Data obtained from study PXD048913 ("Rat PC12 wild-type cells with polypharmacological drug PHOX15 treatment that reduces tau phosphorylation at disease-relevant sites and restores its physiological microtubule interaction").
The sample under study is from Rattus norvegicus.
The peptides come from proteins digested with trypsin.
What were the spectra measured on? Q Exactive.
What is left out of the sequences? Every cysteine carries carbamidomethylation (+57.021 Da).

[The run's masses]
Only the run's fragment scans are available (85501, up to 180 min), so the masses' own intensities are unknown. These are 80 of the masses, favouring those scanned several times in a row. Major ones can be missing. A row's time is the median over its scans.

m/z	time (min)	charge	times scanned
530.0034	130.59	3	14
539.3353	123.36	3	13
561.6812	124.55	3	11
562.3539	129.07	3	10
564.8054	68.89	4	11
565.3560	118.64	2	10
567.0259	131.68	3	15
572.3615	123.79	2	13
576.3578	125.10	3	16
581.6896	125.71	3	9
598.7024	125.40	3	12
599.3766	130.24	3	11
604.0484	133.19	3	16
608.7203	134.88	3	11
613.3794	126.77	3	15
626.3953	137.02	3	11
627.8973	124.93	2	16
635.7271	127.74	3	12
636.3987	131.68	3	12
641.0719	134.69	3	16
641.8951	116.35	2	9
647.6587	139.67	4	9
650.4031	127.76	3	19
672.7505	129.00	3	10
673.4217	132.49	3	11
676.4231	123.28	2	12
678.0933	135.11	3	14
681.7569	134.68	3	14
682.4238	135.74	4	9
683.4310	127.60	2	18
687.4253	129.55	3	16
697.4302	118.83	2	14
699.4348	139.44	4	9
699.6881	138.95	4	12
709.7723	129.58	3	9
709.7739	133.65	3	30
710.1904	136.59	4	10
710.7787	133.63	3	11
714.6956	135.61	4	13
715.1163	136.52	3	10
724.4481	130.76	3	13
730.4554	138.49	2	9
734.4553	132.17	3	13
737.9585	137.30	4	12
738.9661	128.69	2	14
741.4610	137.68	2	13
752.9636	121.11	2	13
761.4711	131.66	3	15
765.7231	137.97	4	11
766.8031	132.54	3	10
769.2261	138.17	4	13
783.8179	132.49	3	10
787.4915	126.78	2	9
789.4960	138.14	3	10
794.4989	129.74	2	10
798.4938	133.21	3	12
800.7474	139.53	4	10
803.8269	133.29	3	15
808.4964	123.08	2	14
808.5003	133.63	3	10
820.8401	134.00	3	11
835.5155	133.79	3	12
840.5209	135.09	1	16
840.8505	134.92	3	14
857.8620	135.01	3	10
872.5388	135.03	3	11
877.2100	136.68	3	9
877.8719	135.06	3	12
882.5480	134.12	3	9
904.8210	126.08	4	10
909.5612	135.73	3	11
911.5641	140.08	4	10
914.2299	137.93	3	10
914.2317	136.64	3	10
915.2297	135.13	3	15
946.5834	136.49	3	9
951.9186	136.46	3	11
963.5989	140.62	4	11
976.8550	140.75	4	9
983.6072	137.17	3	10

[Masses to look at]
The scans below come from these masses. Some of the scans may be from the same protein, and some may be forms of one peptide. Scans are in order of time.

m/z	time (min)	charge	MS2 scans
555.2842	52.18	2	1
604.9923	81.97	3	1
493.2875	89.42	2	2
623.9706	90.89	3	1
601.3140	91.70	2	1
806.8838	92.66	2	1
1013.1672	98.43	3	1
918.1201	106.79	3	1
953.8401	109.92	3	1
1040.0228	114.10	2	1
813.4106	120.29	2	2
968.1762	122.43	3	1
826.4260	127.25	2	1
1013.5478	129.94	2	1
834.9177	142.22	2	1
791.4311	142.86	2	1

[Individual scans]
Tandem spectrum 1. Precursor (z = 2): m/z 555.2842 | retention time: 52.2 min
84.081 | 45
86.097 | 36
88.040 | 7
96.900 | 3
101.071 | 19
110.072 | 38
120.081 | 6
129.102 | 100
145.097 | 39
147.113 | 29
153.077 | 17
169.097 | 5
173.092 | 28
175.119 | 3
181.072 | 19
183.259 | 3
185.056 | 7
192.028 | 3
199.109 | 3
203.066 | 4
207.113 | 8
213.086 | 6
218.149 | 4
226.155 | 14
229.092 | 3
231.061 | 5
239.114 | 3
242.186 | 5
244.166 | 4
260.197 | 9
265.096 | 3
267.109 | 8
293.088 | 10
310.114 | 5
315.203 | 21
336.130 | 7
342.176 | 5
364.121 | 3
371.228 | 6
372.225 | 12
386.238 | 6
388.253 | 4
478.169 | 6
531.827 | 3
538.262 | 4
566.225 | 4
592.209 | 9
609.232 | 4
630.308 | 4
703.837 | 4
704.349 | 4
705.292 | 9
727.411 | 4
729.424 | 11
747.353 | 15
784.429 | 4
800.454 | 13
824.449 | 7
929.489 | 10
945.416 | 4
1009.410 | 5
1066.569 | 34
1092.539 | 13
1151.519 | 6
Candidate: (+43.01)-HEANNLQLK
Estimated confidence: fairly high
Assigned peaks: Imm-K-NH3 (84.081); Imm-L/I (86.097); Imm-Q (101.071); Imm-H (110.072); y1-H2O (129.102); y1 (147.113); a1 (153.077); b1 (181.072); y2-H2O (242.186); y2 (260.197); b2 (310.114); NNL internal (342.176); y3-NH3 (371.228); y3 (388.253); b4-NH3 (478.169); b5-NH3 (592.209); b5 (609.232); b6-NH3 (705.292); y6 (729.424); y7 (800.454); y8 (929.489)

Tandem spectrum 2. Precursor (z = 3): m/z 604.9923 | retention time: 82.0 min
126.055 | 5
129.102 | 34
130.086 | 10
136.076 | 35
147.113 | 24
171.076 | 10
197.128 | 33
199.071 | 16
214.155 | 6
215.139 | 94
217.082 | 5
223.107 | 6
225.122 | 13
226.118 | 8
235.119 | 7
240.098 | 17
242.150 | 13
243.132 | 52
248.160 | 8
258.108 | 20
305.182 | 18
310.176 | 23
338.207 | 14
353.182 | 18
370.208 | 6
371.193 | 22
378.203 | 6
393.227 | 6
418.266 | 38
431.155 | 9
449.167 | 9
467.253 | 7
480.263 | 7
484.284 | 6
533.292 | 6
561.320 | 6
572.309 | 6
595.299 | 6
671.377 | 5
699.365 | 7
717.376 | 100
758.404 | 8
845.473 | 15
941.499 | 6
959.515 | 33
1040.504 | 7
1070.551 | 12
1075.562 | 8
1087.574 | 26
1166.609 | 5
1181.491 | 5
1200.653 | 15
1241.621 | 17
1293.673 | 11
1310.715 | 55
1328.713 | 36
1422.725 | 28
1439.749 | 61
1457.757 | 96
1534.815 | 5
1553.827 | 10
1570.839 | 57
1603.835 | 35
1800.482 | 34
Candidate: ELIEQLQNKPSDLGTK
Estimated confidence: high
Assigned peaks: y1-H2O (129.102); y1-NH3 (130.086); y1 (147.113); QL-CO internal (214.155); a2 (215.139); b2-H2O (225.122); EQ-H2O internal (240.098); QL internal (242.150); b2 (243.132); y2 (248.160); EQ internal (258.108); y3 (305.182); b3-H2O (338.207); IEQ-H2O internal (353.182); QLQ internal (370.208); IEQ internal (371.193); y4 (418.266); b4-H2O (467.253); y9++ (480.263); LQNK internal (484.284); y5 (533.292); y7-H2O (699.365); y7 (717.376); y8 (845.473); y9-H2O (941.499); y9 (959.515); y10-NH3 (1070.551); y10 (1087.574); y11 (1200.653); y12-H2O (1310.715); y12 (1328.713); y13-H2O (1439.749); y13 (1457.757); y14-NH3 (1553.827); y14 (1570.839)

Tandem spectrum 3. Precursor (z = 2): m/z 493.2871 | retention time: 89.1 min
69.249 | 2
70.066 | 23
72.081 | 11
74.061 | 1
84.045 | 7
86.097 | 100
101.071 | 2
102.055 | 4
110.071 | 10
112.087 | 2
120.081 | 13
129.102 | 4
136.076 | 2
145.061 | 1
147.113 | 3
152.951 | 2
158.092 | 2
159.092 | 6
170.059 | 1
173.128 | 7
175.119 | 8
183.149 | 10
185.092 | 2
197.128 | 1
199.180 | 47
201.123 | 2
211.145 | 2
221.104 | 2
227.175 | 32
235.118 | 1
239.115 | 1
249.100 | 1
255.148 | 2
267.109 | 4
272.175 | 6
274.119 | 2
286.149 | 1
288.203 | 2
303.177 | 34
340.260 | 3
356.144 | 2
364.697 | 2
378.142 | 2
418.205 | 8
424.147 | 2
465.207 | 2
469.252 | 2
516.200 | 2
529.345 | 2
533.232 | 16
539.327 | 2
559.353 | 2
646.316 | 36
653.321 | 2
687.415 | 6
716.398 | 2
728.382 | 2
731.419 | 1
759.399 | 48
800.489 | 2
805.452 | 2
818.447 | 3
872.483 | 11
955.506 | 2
Candidate: LLILDDQR
Estimated confidence: high
Assigned peaks: Imm-Q-NH3 (84.045); Imm-L/I (86.097); Imm-Q (101.071); Imm-R-NH3 (112.087); y1-NH3 (158.092); y1 (175.119); a2 (199.180); b2 (227.175); y2-NH3 (286.149); y2 (303.177); b3 (340.260); y3 (418.205); y4-NH3 (516.200); y4 (533.232); y5 (646.316); y6 (759.399); y7 (872.483)

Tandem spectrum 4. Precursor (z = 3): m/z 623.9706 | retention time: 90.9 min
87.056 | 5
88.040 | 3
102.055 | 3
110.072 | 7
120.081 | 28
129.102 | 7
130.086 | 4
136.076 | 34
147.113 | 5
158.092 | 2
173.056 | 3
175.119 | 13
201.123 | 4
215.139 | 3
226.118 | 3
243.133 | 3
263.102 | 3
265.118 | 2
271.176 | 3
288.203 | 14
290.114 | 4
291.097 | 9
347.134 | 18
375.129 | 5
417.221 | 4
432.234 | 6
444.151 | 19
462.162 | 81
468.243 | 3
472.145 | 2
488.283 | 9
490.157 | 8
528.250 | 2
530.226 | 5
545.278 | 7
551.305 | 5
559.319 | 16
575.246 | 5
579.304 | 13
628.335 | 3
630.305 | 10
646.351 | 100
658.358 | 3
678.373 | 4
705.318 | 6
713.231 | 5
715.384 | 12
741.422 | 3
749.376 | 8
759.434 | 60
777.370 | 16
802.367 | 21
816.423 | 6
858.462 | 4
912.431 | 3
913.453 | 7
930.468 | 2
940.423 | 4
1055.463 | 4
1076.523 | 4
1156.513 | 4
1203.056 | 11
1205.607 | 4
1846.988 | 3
Candidate: RYFYFYNTGLQNQR
Estimated confidence: high
Assigned peaks: Imm-N (87.056); Imm-F (120.081); Imm-Y (136.076); y1-NH3 (158.092); y1 (175.119); y3 (417.221); y4-NH3 (528.250); y4 (545.278); b4 (630.305); y5 (658.358); y6 (715.384); a5 (749.376); b5 (777.370); y7 (816.423); y8-NH3 (913.453); y8 (930.468); b6 (940.423); y9-NH3 (1076.523)

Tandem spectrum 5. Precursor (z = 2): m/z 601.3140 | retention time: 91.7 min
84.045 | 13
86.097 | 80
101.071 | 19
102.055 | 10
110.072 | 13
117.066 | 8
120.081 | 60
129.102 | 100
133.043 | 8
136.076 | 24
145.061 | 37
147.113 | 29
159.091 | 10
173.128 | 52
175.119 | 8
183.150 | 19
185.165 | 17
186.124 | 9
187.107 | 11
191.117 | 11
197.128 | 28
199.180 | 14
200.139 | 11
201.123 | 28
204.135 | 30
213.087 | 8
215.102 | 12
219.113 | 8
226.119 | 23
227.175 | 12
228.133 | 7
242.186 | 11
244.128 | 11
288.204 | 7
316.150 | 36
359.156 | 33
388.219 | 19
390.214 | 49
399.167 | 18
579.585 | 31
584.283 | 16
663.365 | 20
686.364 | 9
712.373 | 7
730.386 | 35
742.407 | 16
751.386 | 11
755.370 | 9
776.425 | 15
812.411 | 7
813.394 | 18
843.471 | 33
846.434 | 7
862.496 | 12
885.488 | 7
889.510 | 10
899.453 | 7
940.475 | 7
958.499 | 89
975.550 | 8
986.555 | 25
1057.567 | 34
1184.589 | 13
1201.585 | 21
Candidate: (+43.01)-TVDLKPDWGK
Estimated confidence: fairly high
Assigned peaks: Imm-L/I (86.097); a1 (117.066); y1-H2O (129.102); b1 (145.061); y1 (147.113); Imm-W (159.091); y2-H2O (186.124); y2-NH3 (187.107); y2 (204.135); PD internal (213.087); VD internal (215.102); b2-H2O (226.119); LK internal (242.186); b2 (244.128); b3 (359.156); y3 (390.214); PDW internal (399.167); y5-H2O (584.283); y6-H2O (712.373); y6 (730.386); b7 (812.411); y7 (843.471); y8 (958.499); y9 (1057.567)

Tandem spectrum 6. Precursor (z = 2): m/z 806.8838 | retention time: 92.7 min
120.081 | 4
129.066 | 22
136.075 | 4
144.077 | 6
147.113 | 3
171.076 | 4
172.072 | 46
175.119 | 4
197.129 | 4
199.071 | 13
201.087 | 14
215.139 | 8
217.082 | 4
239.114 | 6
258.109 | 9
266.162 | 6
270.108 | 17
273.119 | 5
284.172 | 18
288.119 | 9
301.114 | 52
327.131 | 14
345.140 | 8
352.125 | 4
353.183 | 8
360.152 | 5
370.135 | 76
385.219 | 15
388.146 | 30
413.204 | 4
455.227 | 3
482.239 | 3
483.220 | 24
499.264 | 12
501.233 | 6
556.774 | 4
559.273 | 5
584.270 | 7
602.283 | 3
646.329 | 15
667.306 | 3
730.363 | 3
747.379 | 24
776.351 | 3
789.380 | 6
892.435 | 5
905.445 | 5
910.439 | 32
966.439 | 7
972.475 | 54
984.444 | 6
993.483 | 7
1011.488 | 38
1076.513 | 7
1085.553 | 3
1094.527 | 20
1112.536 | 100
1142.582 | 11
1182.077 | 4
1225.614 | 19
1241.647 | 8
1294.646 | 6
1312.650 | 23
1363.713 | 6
Candidate: (+43.01)-GAESITTYTFNTHK
Estimated confidence: fairly high
Assigned peaks: Imm-F (120.081); Imm-Y (136.075); a2 (144.077); y1 (147.113); b2 (172.072); IT-H2O internal (197.129); ES-H2O internal (199.071); AE internal (201.087); IT internal (215.139); ES internal (217.082); TH internal (239.114); y2-H2O (266.162); AES-H2O internal (270.108); a3 (273.119); y2 (284.172); AES internal (288.119); b3 (301.114); a4 (360.152); b4-H2O (370.135); y3 (385.219); b4 (388.146); y4-NH3 (482.239); b5-H2O (483.220); y4 (499.264); b5 (501.233); y9++ (556.774); b6-H2O (584.270); b6 (602.283); y5 (646.329); y6 (747.379); y7-H2O (892.435); y7 (910.439); y8-H2O (993.483); y8 (1011.488); y9-H2O (1094.527); y9 (1112.536); y10 (1225.614); y11-H2O (1294.646); y11 (1312.650)

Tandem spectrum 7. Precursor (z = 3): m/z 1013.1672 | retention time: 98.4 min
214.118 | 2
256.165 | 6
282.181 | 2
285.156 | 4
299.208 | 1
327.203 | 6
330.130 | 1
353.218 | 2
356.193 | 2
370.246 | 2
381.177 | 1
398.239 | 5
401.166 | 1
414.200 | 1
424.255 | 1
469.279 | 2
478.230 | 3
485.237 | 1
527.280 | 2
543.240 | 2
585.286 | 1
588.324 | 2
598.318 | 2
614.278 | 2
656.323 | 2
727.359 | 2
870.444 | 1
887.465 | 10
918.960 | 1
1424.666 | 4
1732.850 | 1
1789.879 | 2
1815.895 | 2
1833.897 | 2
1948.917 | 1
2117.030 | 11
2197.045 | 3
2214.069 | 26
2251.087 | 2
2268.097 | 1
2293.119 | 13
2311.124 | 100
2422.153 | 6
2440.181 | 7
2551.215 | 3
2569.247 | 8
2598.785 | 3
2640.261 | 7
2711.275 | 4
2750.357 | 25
Candidate: ALAAAAEEPPPADTPAASVSAFDLGEQRER
Estimated confidence: fairly high
Assigned peaks: AAA internal (214.118); b3 (256.165); AAAA internal (285.156); a4 (299.208); b4 (327.203); AEE internal (330.130); a5 (370.246); PPAD internal (381.177); b5 (398.239); AAEE internal (401.166); b6 (469.279); PPPAD internal (478.230); y4 (588.324); b7 (598.318); b8 (727.359); y7-NH3 (870.444); y7 (887.465); y16 (1732.850); y17-H2O (1815.895); y17 (1833.897); y18 (1948.917); y20 (2117.030); y21-NH3 (2197.045); y21 (2214.069); y22-H2O (2293.119); y22 (2311.124); y23-H2O (2422.153); y23 (2440.181); y24-H2O (2551.215); y24 (2569.247); y25 (2640.261); y26 (2711.275)

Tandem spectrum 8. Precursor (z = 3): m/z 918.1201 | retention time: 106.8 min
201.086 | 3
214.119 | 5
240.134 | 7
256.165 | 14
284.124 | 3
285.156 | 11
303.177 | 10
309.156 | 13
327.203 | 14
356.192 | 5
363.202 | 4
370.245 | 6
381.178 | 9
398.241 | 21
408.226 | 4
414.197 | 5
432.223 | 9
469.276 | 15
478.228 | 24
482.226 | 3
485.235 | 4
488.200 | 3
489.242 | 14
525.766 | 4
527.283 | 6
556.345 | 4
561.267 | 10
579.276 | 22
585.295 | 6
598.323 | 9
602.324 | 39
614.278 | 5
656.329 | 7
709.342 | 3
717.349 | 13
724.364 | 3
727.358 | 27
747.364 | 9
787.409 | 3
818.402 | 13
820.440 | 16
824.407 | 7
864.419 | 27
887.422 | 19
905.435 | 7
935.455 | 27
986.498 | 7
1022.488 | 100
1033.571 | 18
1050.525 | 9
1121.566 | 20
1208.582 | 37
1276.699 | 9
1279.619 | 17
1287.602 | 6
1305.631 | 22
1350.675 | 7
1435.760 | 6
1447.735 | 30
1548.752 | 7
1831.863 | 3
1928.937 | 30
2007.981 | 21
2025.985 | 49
Compared with scan 7, this peptide measures about 285.14 Da lighter. Recurring here: scan 7's b3, b4, b5, b6, b7 and b8. Shifted by that mass: that scan's y4 to 303.177 (y2 here), y7 to 602.324 (y5 here), y16 to 1447.735 (y14 here), y17 to 1548.752 (y15 here), y20 to 1831.863 (y18 here).
Candidate: ALAAAAEEPPPADTPAASVSAFDLGEQR
Estimated confidence: high
Assigned peaks: AE internal (201.086); AAA internal (214.119); PAA internal (240.134); b3 (256.165); PAD internal (284.124); AAAA internal (285.156); y2 (303.177); b4 (327.203); PPPA internal (363.202); a5 (370.245); PPAD internal (381.178); b5 (398.241); y3 (432.223); b6 (469.276); PPPAD internal (478.228); PPADT internal (482.226); y4 (489.242); PPPADT internal (579.276); y5-NH3 (585.295); b7 (598.323); y5 (602.324); b8-H2O (709.342); y6 (717.349); y14++ (724.364); b8 (727.358); b9 (824.407); y7 (864.419); y8 (935.455); y9 (1022.488); y10 (1121.566); y11 (1208.582); y12 (1279.619); b14-H2O (1287.602); b14 (1305.631); y13 (1350.675); y14 (1447.735); y15 (1548.752); y18 (1831.863); y19 (1928.937); y20-H2O (2007.981); y20 (2025.985)

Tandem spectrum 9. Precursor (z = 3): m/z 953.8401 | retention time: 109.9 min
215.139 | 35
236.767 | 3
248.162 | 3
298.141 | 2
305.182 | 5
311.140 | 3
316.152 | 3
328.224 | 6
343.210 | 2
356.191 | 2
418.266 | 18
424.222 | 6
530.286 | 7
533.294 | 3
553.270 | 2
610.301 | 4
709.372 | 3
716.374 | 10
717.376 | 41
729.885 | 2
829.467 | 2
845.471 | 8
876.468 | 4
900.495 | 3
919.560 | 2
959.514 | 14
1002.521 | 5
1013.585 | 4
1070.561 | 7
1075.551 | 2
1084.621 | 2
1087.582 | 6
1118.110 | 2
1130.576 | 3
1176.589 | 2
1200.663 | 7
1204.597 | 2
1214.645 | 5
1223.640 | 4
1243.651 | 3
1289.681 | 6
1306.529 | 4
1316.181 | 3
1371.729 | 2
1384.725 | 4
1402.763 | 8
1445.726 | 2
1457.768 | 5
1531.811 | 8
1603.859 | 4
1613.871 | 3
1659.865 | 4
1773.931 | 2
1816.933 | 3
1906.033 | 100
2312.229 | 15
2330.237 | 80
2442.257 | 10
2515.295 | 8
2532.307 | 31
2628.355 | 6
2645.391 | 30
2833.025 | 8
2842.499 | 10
Relative to scan 2, the neutral mass is about 1046.54 Da heavier. The peaks in common include scan 2's y4, y5, y7, y8, y9, y10, y11 and y13. Shifted by that mass: scan 2's b2 to 1289.681 (b11 here).
Candidate: TLLSDPTYRELIEQLQNKPSDLGTK
Estimated confidence: high
Assigned peaks: b2 (215.139); y2 (248.162); LSD-H2O internal (298.141); y3 (305.182); LSD internal (316.152); b3 (328.224); LQN internal (356.191); y4 (418.266); b5 (530.286); y5 (533.294); y7 (717.376); y8 (845.471); y9 (959.514); y10-NH3 (1070.561); y10 (1087.582); b10 (1176.589); y11 (1200.663); y21-NH3++ (1214.645); b11 (1289.681); b12 (1402.763); y13 (1457.768); b13 (1531.811); b14 (1659.865); y20-H2O (2312.229); y20 (2330.237); b21 (2442.257); y22-NH3 (2515.295); y22 (2532.307); y23-NH3 (2628.355); y23 (2645.391)
Apparently also in the isolation window: LSYCGGGEALAIPFEPAR/2 at m/z 954.47, with y3 (343.210); y6 (716.374); y8 (900.495); y9 (1013.585); y10 (1084.621); y14 (1384.725)

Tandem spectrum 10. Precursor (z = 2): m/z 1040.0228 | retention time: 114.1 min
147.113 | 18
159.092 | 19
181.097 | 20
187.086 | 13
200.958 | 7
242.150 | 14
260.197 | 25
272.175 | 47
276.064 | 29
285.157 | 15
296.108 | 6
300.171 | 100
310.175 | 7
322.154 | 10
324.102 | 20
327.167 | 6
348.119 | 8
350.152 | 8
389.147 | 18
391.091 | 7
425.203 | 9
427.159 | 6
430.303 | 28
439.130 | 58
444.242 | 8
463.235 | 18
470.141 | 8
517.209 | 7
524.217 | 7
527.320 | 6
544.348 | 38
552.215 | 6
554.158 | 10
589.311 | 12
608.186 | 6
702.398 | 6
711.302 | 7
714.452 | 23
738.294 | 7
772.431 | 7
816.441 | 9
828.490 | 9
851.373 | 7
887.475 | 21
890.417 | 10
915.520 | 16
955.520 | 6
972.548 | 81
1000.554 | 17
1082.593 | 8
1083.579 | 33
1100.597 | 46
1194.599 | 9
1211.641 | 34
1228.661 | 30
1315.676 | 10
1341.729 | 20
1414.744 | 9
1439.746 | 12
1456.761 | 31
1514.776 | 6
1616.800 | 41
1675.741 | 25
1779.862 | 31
Candidate: LWYCDLQQGSNGINGILK
Estimated confidence: high
Assigned peaks: y1 (147.113); Imm-W (159.092); LQ internal (242.150); y2 (260.197); a2 (272.175); CD internal (276.064); NGI internal (285.157); YC-CO internal (296.108); b2 (300.171); WY-CO internal (322.154); YC internal (324.102); WY internal (350.152); CDL internal (389.147); y4 (430.303); YCD internal (439.130); b3 (463.235); CDLQ internal (517.209); y5-NH3 (527.320); y5 (544.348); YCDL internal (552.215); y7 (714.452); b5 (738.294); y8 (828.490); b6 (851.373); y9 (915.520); y10-NH3 (955.520); y10 (972.548); y11-H2O (1082.593); y11-NH3 (1083.579); y11 (1100.597); y12-NH3 (1211.641); y12 (1228.661); y13 (1341.729); y14-NH3 (1439.746); y14 (1456.761); y15 (1616.800); y16 (1779.862)

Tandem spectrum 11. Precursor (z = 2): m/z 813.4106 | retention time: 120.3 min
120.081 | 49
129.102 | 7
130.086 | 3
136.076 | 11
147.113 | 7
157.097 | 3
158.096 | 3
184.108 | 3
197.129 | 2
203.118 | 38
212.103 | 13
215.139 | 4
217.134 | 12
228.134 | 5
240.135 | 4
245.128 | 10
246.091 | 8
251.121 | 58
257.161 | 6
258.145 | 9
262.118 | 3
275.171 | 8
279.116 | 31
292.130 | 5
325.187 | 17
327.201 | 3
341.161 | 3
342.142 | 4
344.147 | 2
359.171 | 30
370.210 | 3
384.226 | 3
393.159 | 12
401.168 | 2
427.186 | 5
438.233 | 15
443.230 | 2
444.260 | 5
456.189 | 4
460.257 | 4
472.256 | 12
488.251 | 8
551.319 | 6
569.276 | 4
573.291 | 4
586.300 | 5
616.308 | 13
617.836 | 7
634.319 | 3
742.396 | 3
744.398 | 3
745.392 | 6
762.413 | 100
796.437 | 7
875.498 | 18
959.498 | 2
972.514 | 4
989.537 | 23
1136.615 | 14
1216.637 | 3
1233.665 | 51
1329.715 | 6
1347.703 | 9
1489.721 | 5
Candidate: FMNPFNLPNLYQK
Estimated confidence: high
Assigned peaks: Imm-F (120.081); y1-H2O (129.102); y1-NH3 (130.086); Imm-Y (136.076); y1 (147.113); NP-CO internal (184.108); NP internal (212.103); PF-CO internal (217.134); NL internal (228.134); PF internal (245.128); MN internal (246.091); a2 (251.121); y2-H2O (257.161); y2-NH3 (258.145); FN internal (262.118); y2 (275.171); b2 (279.116); YQ internal (292.130); NLP internal (325.187); NPF internal (359.171); b3 (393.159); y3 (438.233); PFNL internal (472.256); PNLY internal (488.251); y4 (551.319); PNLYQ internal (616.308); y6-NH3 (745.392); y6 (762.413); y7 (875.498); y8-NH3 (972.514); y8 (989.537); y9 (1136.615); y10-NH3 (1216.637); y10 (1233.665); y11 (1347.703)

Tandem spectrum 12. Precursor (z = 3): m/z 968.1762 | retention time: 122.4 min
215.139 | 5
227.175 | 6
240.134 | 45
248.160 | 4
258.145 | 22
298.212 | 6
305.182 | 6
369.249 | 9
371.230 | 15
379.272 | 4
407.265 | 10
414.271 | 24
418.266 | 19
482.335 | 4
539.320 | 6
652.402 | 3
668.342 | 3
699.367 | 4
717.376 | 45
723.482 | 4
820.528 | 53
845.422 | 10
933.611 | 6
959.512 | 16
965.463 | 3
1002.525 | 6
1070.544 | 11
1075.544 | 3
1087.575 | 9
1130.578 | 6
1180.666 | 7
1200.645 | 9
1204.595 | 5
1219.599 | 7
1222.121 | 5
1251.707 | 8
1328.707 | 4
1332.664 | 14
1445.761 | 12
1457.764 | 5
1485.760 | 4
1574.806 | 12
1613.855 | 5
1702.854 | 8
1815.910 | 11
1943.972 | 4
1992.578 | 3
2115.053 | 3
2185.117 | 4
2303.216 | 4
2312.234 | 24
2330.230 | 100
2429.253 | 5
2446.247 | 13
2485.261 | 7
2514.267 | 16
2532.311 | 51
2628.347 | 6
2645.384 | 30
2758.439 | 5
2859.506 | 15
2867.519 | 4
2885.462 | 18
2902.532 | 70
Compared with scan 9, the neutral mass is about 43.01 Da heavier. The peaks in common include scan 9's y7, y9, y10, y11, y13, y20, y22 and y23. Shifted by that mass: that scan's b2 to 258.145, b3 to 371.230, b10 to 1219.599, b11 to 1332.664, b12 to 1445.761.
Candidate: (+43.01)-TLLSDPTYRELIEQLQNKPSDLGTK
Estimated confidence: fairly high
Assigned peaks: LL internal (227.175); b2-H2O (240.134); y2 (248.160); b2 (258.145); y3 (305.182); b3 (371.230); y4 (418.266); y7-H2O (699.367); y7 (717.376); y9 (959.512); y10-NH3 (1070.544); y10 (1087.575); y11 (1200.645); b10 (1219.599); y12 (1328.707); b11 (1332.664); b12 (1445.761); y13 (1457.764); b13 (1574.806); b14 (1702.854); b16 (1943.972); y20-H2O (2312.234); y20 (2330.230); b21 (2485.261); y22-H2O (2514.267); y22 (2532.311); y23-NH3 (2628.347); y23 (2645.384); y24 (2758.439)

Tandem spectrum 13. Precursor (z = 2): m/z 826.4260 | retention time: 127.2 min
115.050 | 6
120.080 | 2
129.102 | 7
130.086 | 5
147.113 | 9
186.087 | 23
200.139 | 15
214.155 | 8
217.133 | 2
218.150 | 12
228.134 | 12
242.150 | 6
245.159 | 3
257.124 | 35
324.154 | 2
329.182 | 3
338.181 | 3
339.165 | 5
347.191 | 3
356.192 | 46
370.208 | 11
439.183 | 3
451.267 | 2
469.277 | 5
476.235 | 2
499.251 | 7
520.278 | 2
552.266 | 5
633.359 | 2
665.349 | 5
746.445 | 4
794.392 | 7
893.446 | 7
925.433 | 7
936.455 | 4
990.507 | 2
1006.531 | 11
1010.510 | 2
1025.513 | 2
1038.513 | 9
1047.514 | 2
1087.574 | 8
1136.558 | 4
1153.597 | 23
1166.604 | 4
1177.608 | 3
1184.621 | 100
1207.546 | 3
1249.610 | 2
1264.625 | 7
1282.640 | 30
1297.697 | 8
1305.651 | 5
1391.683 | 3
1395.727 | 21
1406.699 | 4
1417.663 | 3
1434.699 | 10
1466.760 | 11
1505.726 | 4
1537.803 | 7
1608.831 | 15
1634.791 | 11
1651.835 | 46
Candidate: (+43.01)-AAALEFLNRFEEAK
Estimated confidence: fairly high
Assigned peaks: b1 (115.050); Imm-F (120.080); y1-H2O (129.102); y1-NH3 (130.086); y1 (147.113); b2 (186.087); y2-H2O (200.139); y2 (218.150); LN internal (228.134); b3 (257.124); y3-H2O (329.182); y3 (347.191); b4 (370.208); y4 (476.235); b5 (499.251); y7 (893.446); y8 (1006.531); y9 (1153.597); y10-H2O (1264.625); y10 (1282.640); b11 (1305.651); y11 (1395.727); a12 (1406.699); b12-NH3 (1417.663); b12 (1434.699); y12 (1466.760); b13 (1505.726); y13 (1537.803); p (1651.835)

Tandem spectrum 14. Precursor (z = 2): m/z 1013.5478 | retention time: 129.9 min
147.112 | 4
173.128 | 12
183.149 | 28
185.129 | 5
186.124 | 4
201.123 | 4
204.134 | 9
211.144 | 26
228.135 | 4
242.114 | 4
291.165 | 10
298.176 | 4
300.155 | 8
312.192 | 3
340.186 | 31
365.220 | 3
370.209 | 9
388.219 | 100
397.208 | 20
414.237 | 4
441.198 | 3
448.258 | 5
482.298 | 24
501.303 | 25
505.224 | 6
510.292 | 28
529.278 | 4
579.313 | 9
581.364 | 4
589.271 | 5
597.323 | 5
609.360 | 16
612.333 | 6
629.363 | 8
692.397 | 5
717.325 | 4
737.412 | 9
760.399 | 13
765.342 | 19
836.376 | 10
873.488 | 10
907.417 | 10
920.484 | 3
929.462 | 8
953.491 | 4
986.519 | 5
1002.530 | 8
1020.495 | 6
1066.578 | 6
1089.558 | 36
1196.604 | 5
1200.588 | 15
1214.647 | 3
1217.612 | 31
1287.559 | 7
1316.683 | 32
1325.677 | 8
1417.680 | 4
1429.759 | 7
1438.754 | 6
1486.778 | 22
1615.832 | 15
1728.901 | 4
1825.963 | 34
Candidate: SIPLEGLVQSELMQLPSGK
Estimated confidence: high
Assigned peaks: y1 (147.112); a2 (173.128); IP-CO internal (183.149); y2-H2O (186.124); b2 (201.123); y2 (204.134); IP internal (211.144); VQ internal (228.135); PSG internal (242.114); y3 (291.165); b3 (298.176); LEG internal (300.155); PLE internal (340.186); y4-H2O (370.209); y4 (388.219); PLEG internal (397.208); y5 (501.303); PLEGL internal (510.292); b6-H2O (579.313); b6 (597.323); PLEGLV internal (609.360); y6-NH3 (612.333); y6 (629.363); b7-H2O (692.397); y7 (760.399); y8 (873.488); y9 (1002.530); y10 (1089.558); y11-NH3 (1200.588); y11 (1217.612); y12 (1316.683); y13 (1429.759); y14 (1486.778); y15 (1615.832); y16 (1728.901); y17 (1825.963)

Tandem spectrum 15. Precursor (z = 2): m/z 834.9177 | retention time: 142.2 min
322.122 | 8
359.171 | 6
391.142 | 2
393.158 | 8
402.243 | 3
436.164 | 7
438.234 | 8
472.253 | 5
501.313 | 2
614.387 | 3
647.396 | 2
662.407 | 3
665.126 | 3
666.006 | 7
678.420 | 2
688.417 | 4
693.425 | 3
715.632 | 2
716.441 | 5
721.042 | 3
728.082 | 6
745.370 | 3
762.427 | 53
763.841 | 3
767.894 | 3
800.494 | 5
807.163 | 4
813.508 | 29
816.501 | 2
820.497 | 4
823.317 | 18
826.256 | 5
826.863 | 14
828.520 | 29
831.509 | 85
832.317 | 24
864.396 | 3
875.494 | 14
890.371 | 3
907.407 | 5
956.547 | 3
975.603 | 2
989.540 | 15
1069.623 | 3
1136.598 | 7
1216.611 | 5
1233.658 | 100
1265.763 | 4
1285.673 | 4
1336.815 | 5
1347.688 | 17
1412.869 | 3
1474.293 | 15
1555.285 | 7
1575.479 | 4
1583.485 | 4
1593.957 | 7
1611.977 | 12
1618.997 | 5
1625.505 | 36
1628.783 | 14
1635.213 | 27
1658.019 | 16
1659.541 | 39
Relative to scan 11, the neutral mass is about 43.01 Da heavier. Shared peaks include scan 11's y3, y7, y8, y9, y10 and y11. Moved by the same mass: scan 11's b2 to 322.122, b3 to 436.164.
Candidate: (+43.01)-FMNPFNLPNLYQK
Estimated confidence: medium
Assigned peaks: b2 (322.122); NPF internal (359.171); b3 (436.164); y3 (438.234); PFNL internal (472.253); y7 (875.494); b7-NH3 (890.371); b7 (907.407); y8 (989.540); y9 (1136.598); y10 (1233.658); y11 (1347.688)

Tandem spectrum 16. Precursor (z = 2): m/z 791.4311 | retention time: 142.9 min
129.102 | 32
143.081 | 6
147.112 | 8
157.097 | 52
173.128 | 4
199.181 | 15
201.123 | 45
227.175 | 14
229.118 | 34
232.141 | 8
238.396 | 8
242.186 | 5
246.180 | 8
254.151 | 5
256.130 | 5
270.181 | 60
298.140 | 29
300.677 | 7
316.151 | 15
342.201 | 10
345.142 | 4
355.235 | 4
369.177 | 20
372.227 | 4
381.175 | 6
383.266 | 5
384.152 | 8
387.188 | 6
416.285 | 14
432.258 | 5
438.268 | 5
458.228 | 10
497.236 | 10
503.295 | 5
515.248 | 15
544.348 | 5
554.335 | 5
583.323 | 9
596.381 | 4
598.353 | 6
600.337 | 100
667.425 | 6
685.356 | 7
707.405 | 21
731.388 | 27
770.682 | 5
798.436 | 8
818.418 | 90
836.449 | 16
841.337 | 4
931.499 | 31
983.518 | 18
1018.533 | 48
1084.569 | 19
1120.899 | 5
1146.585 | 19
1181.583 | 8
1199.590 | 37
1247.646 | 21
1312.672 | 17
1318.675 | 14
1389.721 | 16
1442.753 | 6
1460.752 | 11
Candidate: (+43.01)-LLLDTFEYQGLVK
Estimated confidence: fairly high
Assigned peaks: a1 (129.102); y1 (147.112); b1 (157.097); a2 (242.186); y2 (246.180); b2 (270.181); LLD internal (342.201); b3 (383.266); y4 (416.285); y5 (544.348); y6 (707.405); y7 (836.449); y8 (983.518); y9 (1084.569); y10-H2O (1181.583); y10 (1199.590); y11 (1312.672); b11-H2O (1318.675)

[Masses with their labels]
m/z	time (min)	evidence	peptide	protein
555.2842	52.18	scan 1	(+43.01)-HEANNLQLK	Stip1
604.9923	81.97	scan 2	ELIEQLQNKPSDLGTK	Stip1
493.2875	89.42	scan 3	LLILDDQR	Gba1
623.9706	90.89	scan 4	RYFYFYNTGLQNQR	Prep
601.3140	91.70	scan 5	(+43.01)-TVDLKPDWGK	Stip1
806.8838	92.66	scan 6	(+43.01)-GAESITTYTFNTHK	Cenpv
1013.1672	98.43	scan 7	ALAAAAEEPPPADTPAASVSAFDLGEQRER	Cenpv
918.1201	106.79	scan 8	ALAAAAEEPPPADTPAASVSAFDLGEQR	Cenpv
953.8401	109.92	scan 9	TLLSDPTYRELIEQLQNKPSDLGTK	Stip1
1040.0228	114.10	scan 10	LWYCDLQQGSNGINGILK	Prep
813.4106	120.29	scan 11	FMNPFNLPNLYQK	Stip1
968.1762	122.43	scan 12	(+43.01)-TLLSDPTYRELIEQLQNKPSDLGTK	Stip1
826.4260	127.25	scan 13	(+43.01)-AAALEFLNRFEEAK	Stip1
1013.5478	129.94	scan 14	SIPLEGLVQSELMQLPSGK	Farsa
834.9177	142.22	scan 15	(+43.01)-FMNPFNLPNLYQK (uncertain)	Stip1, if the peptide is right
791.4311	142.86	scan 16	(+43.01)-LLLDTFEYQGLVK	Cenpv

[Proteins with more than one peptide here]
- Scans 1, 2, 5, 9, 11, 12 and 13: 6 peptides of Stress-induced-phosphoprotein 1 (Stip1, O35814). These scans cover residues 64-73, 79-92, 101-109, 124-136 and 145-169 of its 543 residues. Scan 15 may belong here too.
- Scans 4 and 10: 2 peptides of Prolyl endopeptidase (Prep, O70196). These scans cover residues 85-98 and 261-278 of its 710 residues.
- Scans 6, 7, 8 and 16: 4 peptides of Centromere protein V (Cenpv, D4A9A3). These scans cover residues 63-92, 110-122 and 172-185 of its 250 residues.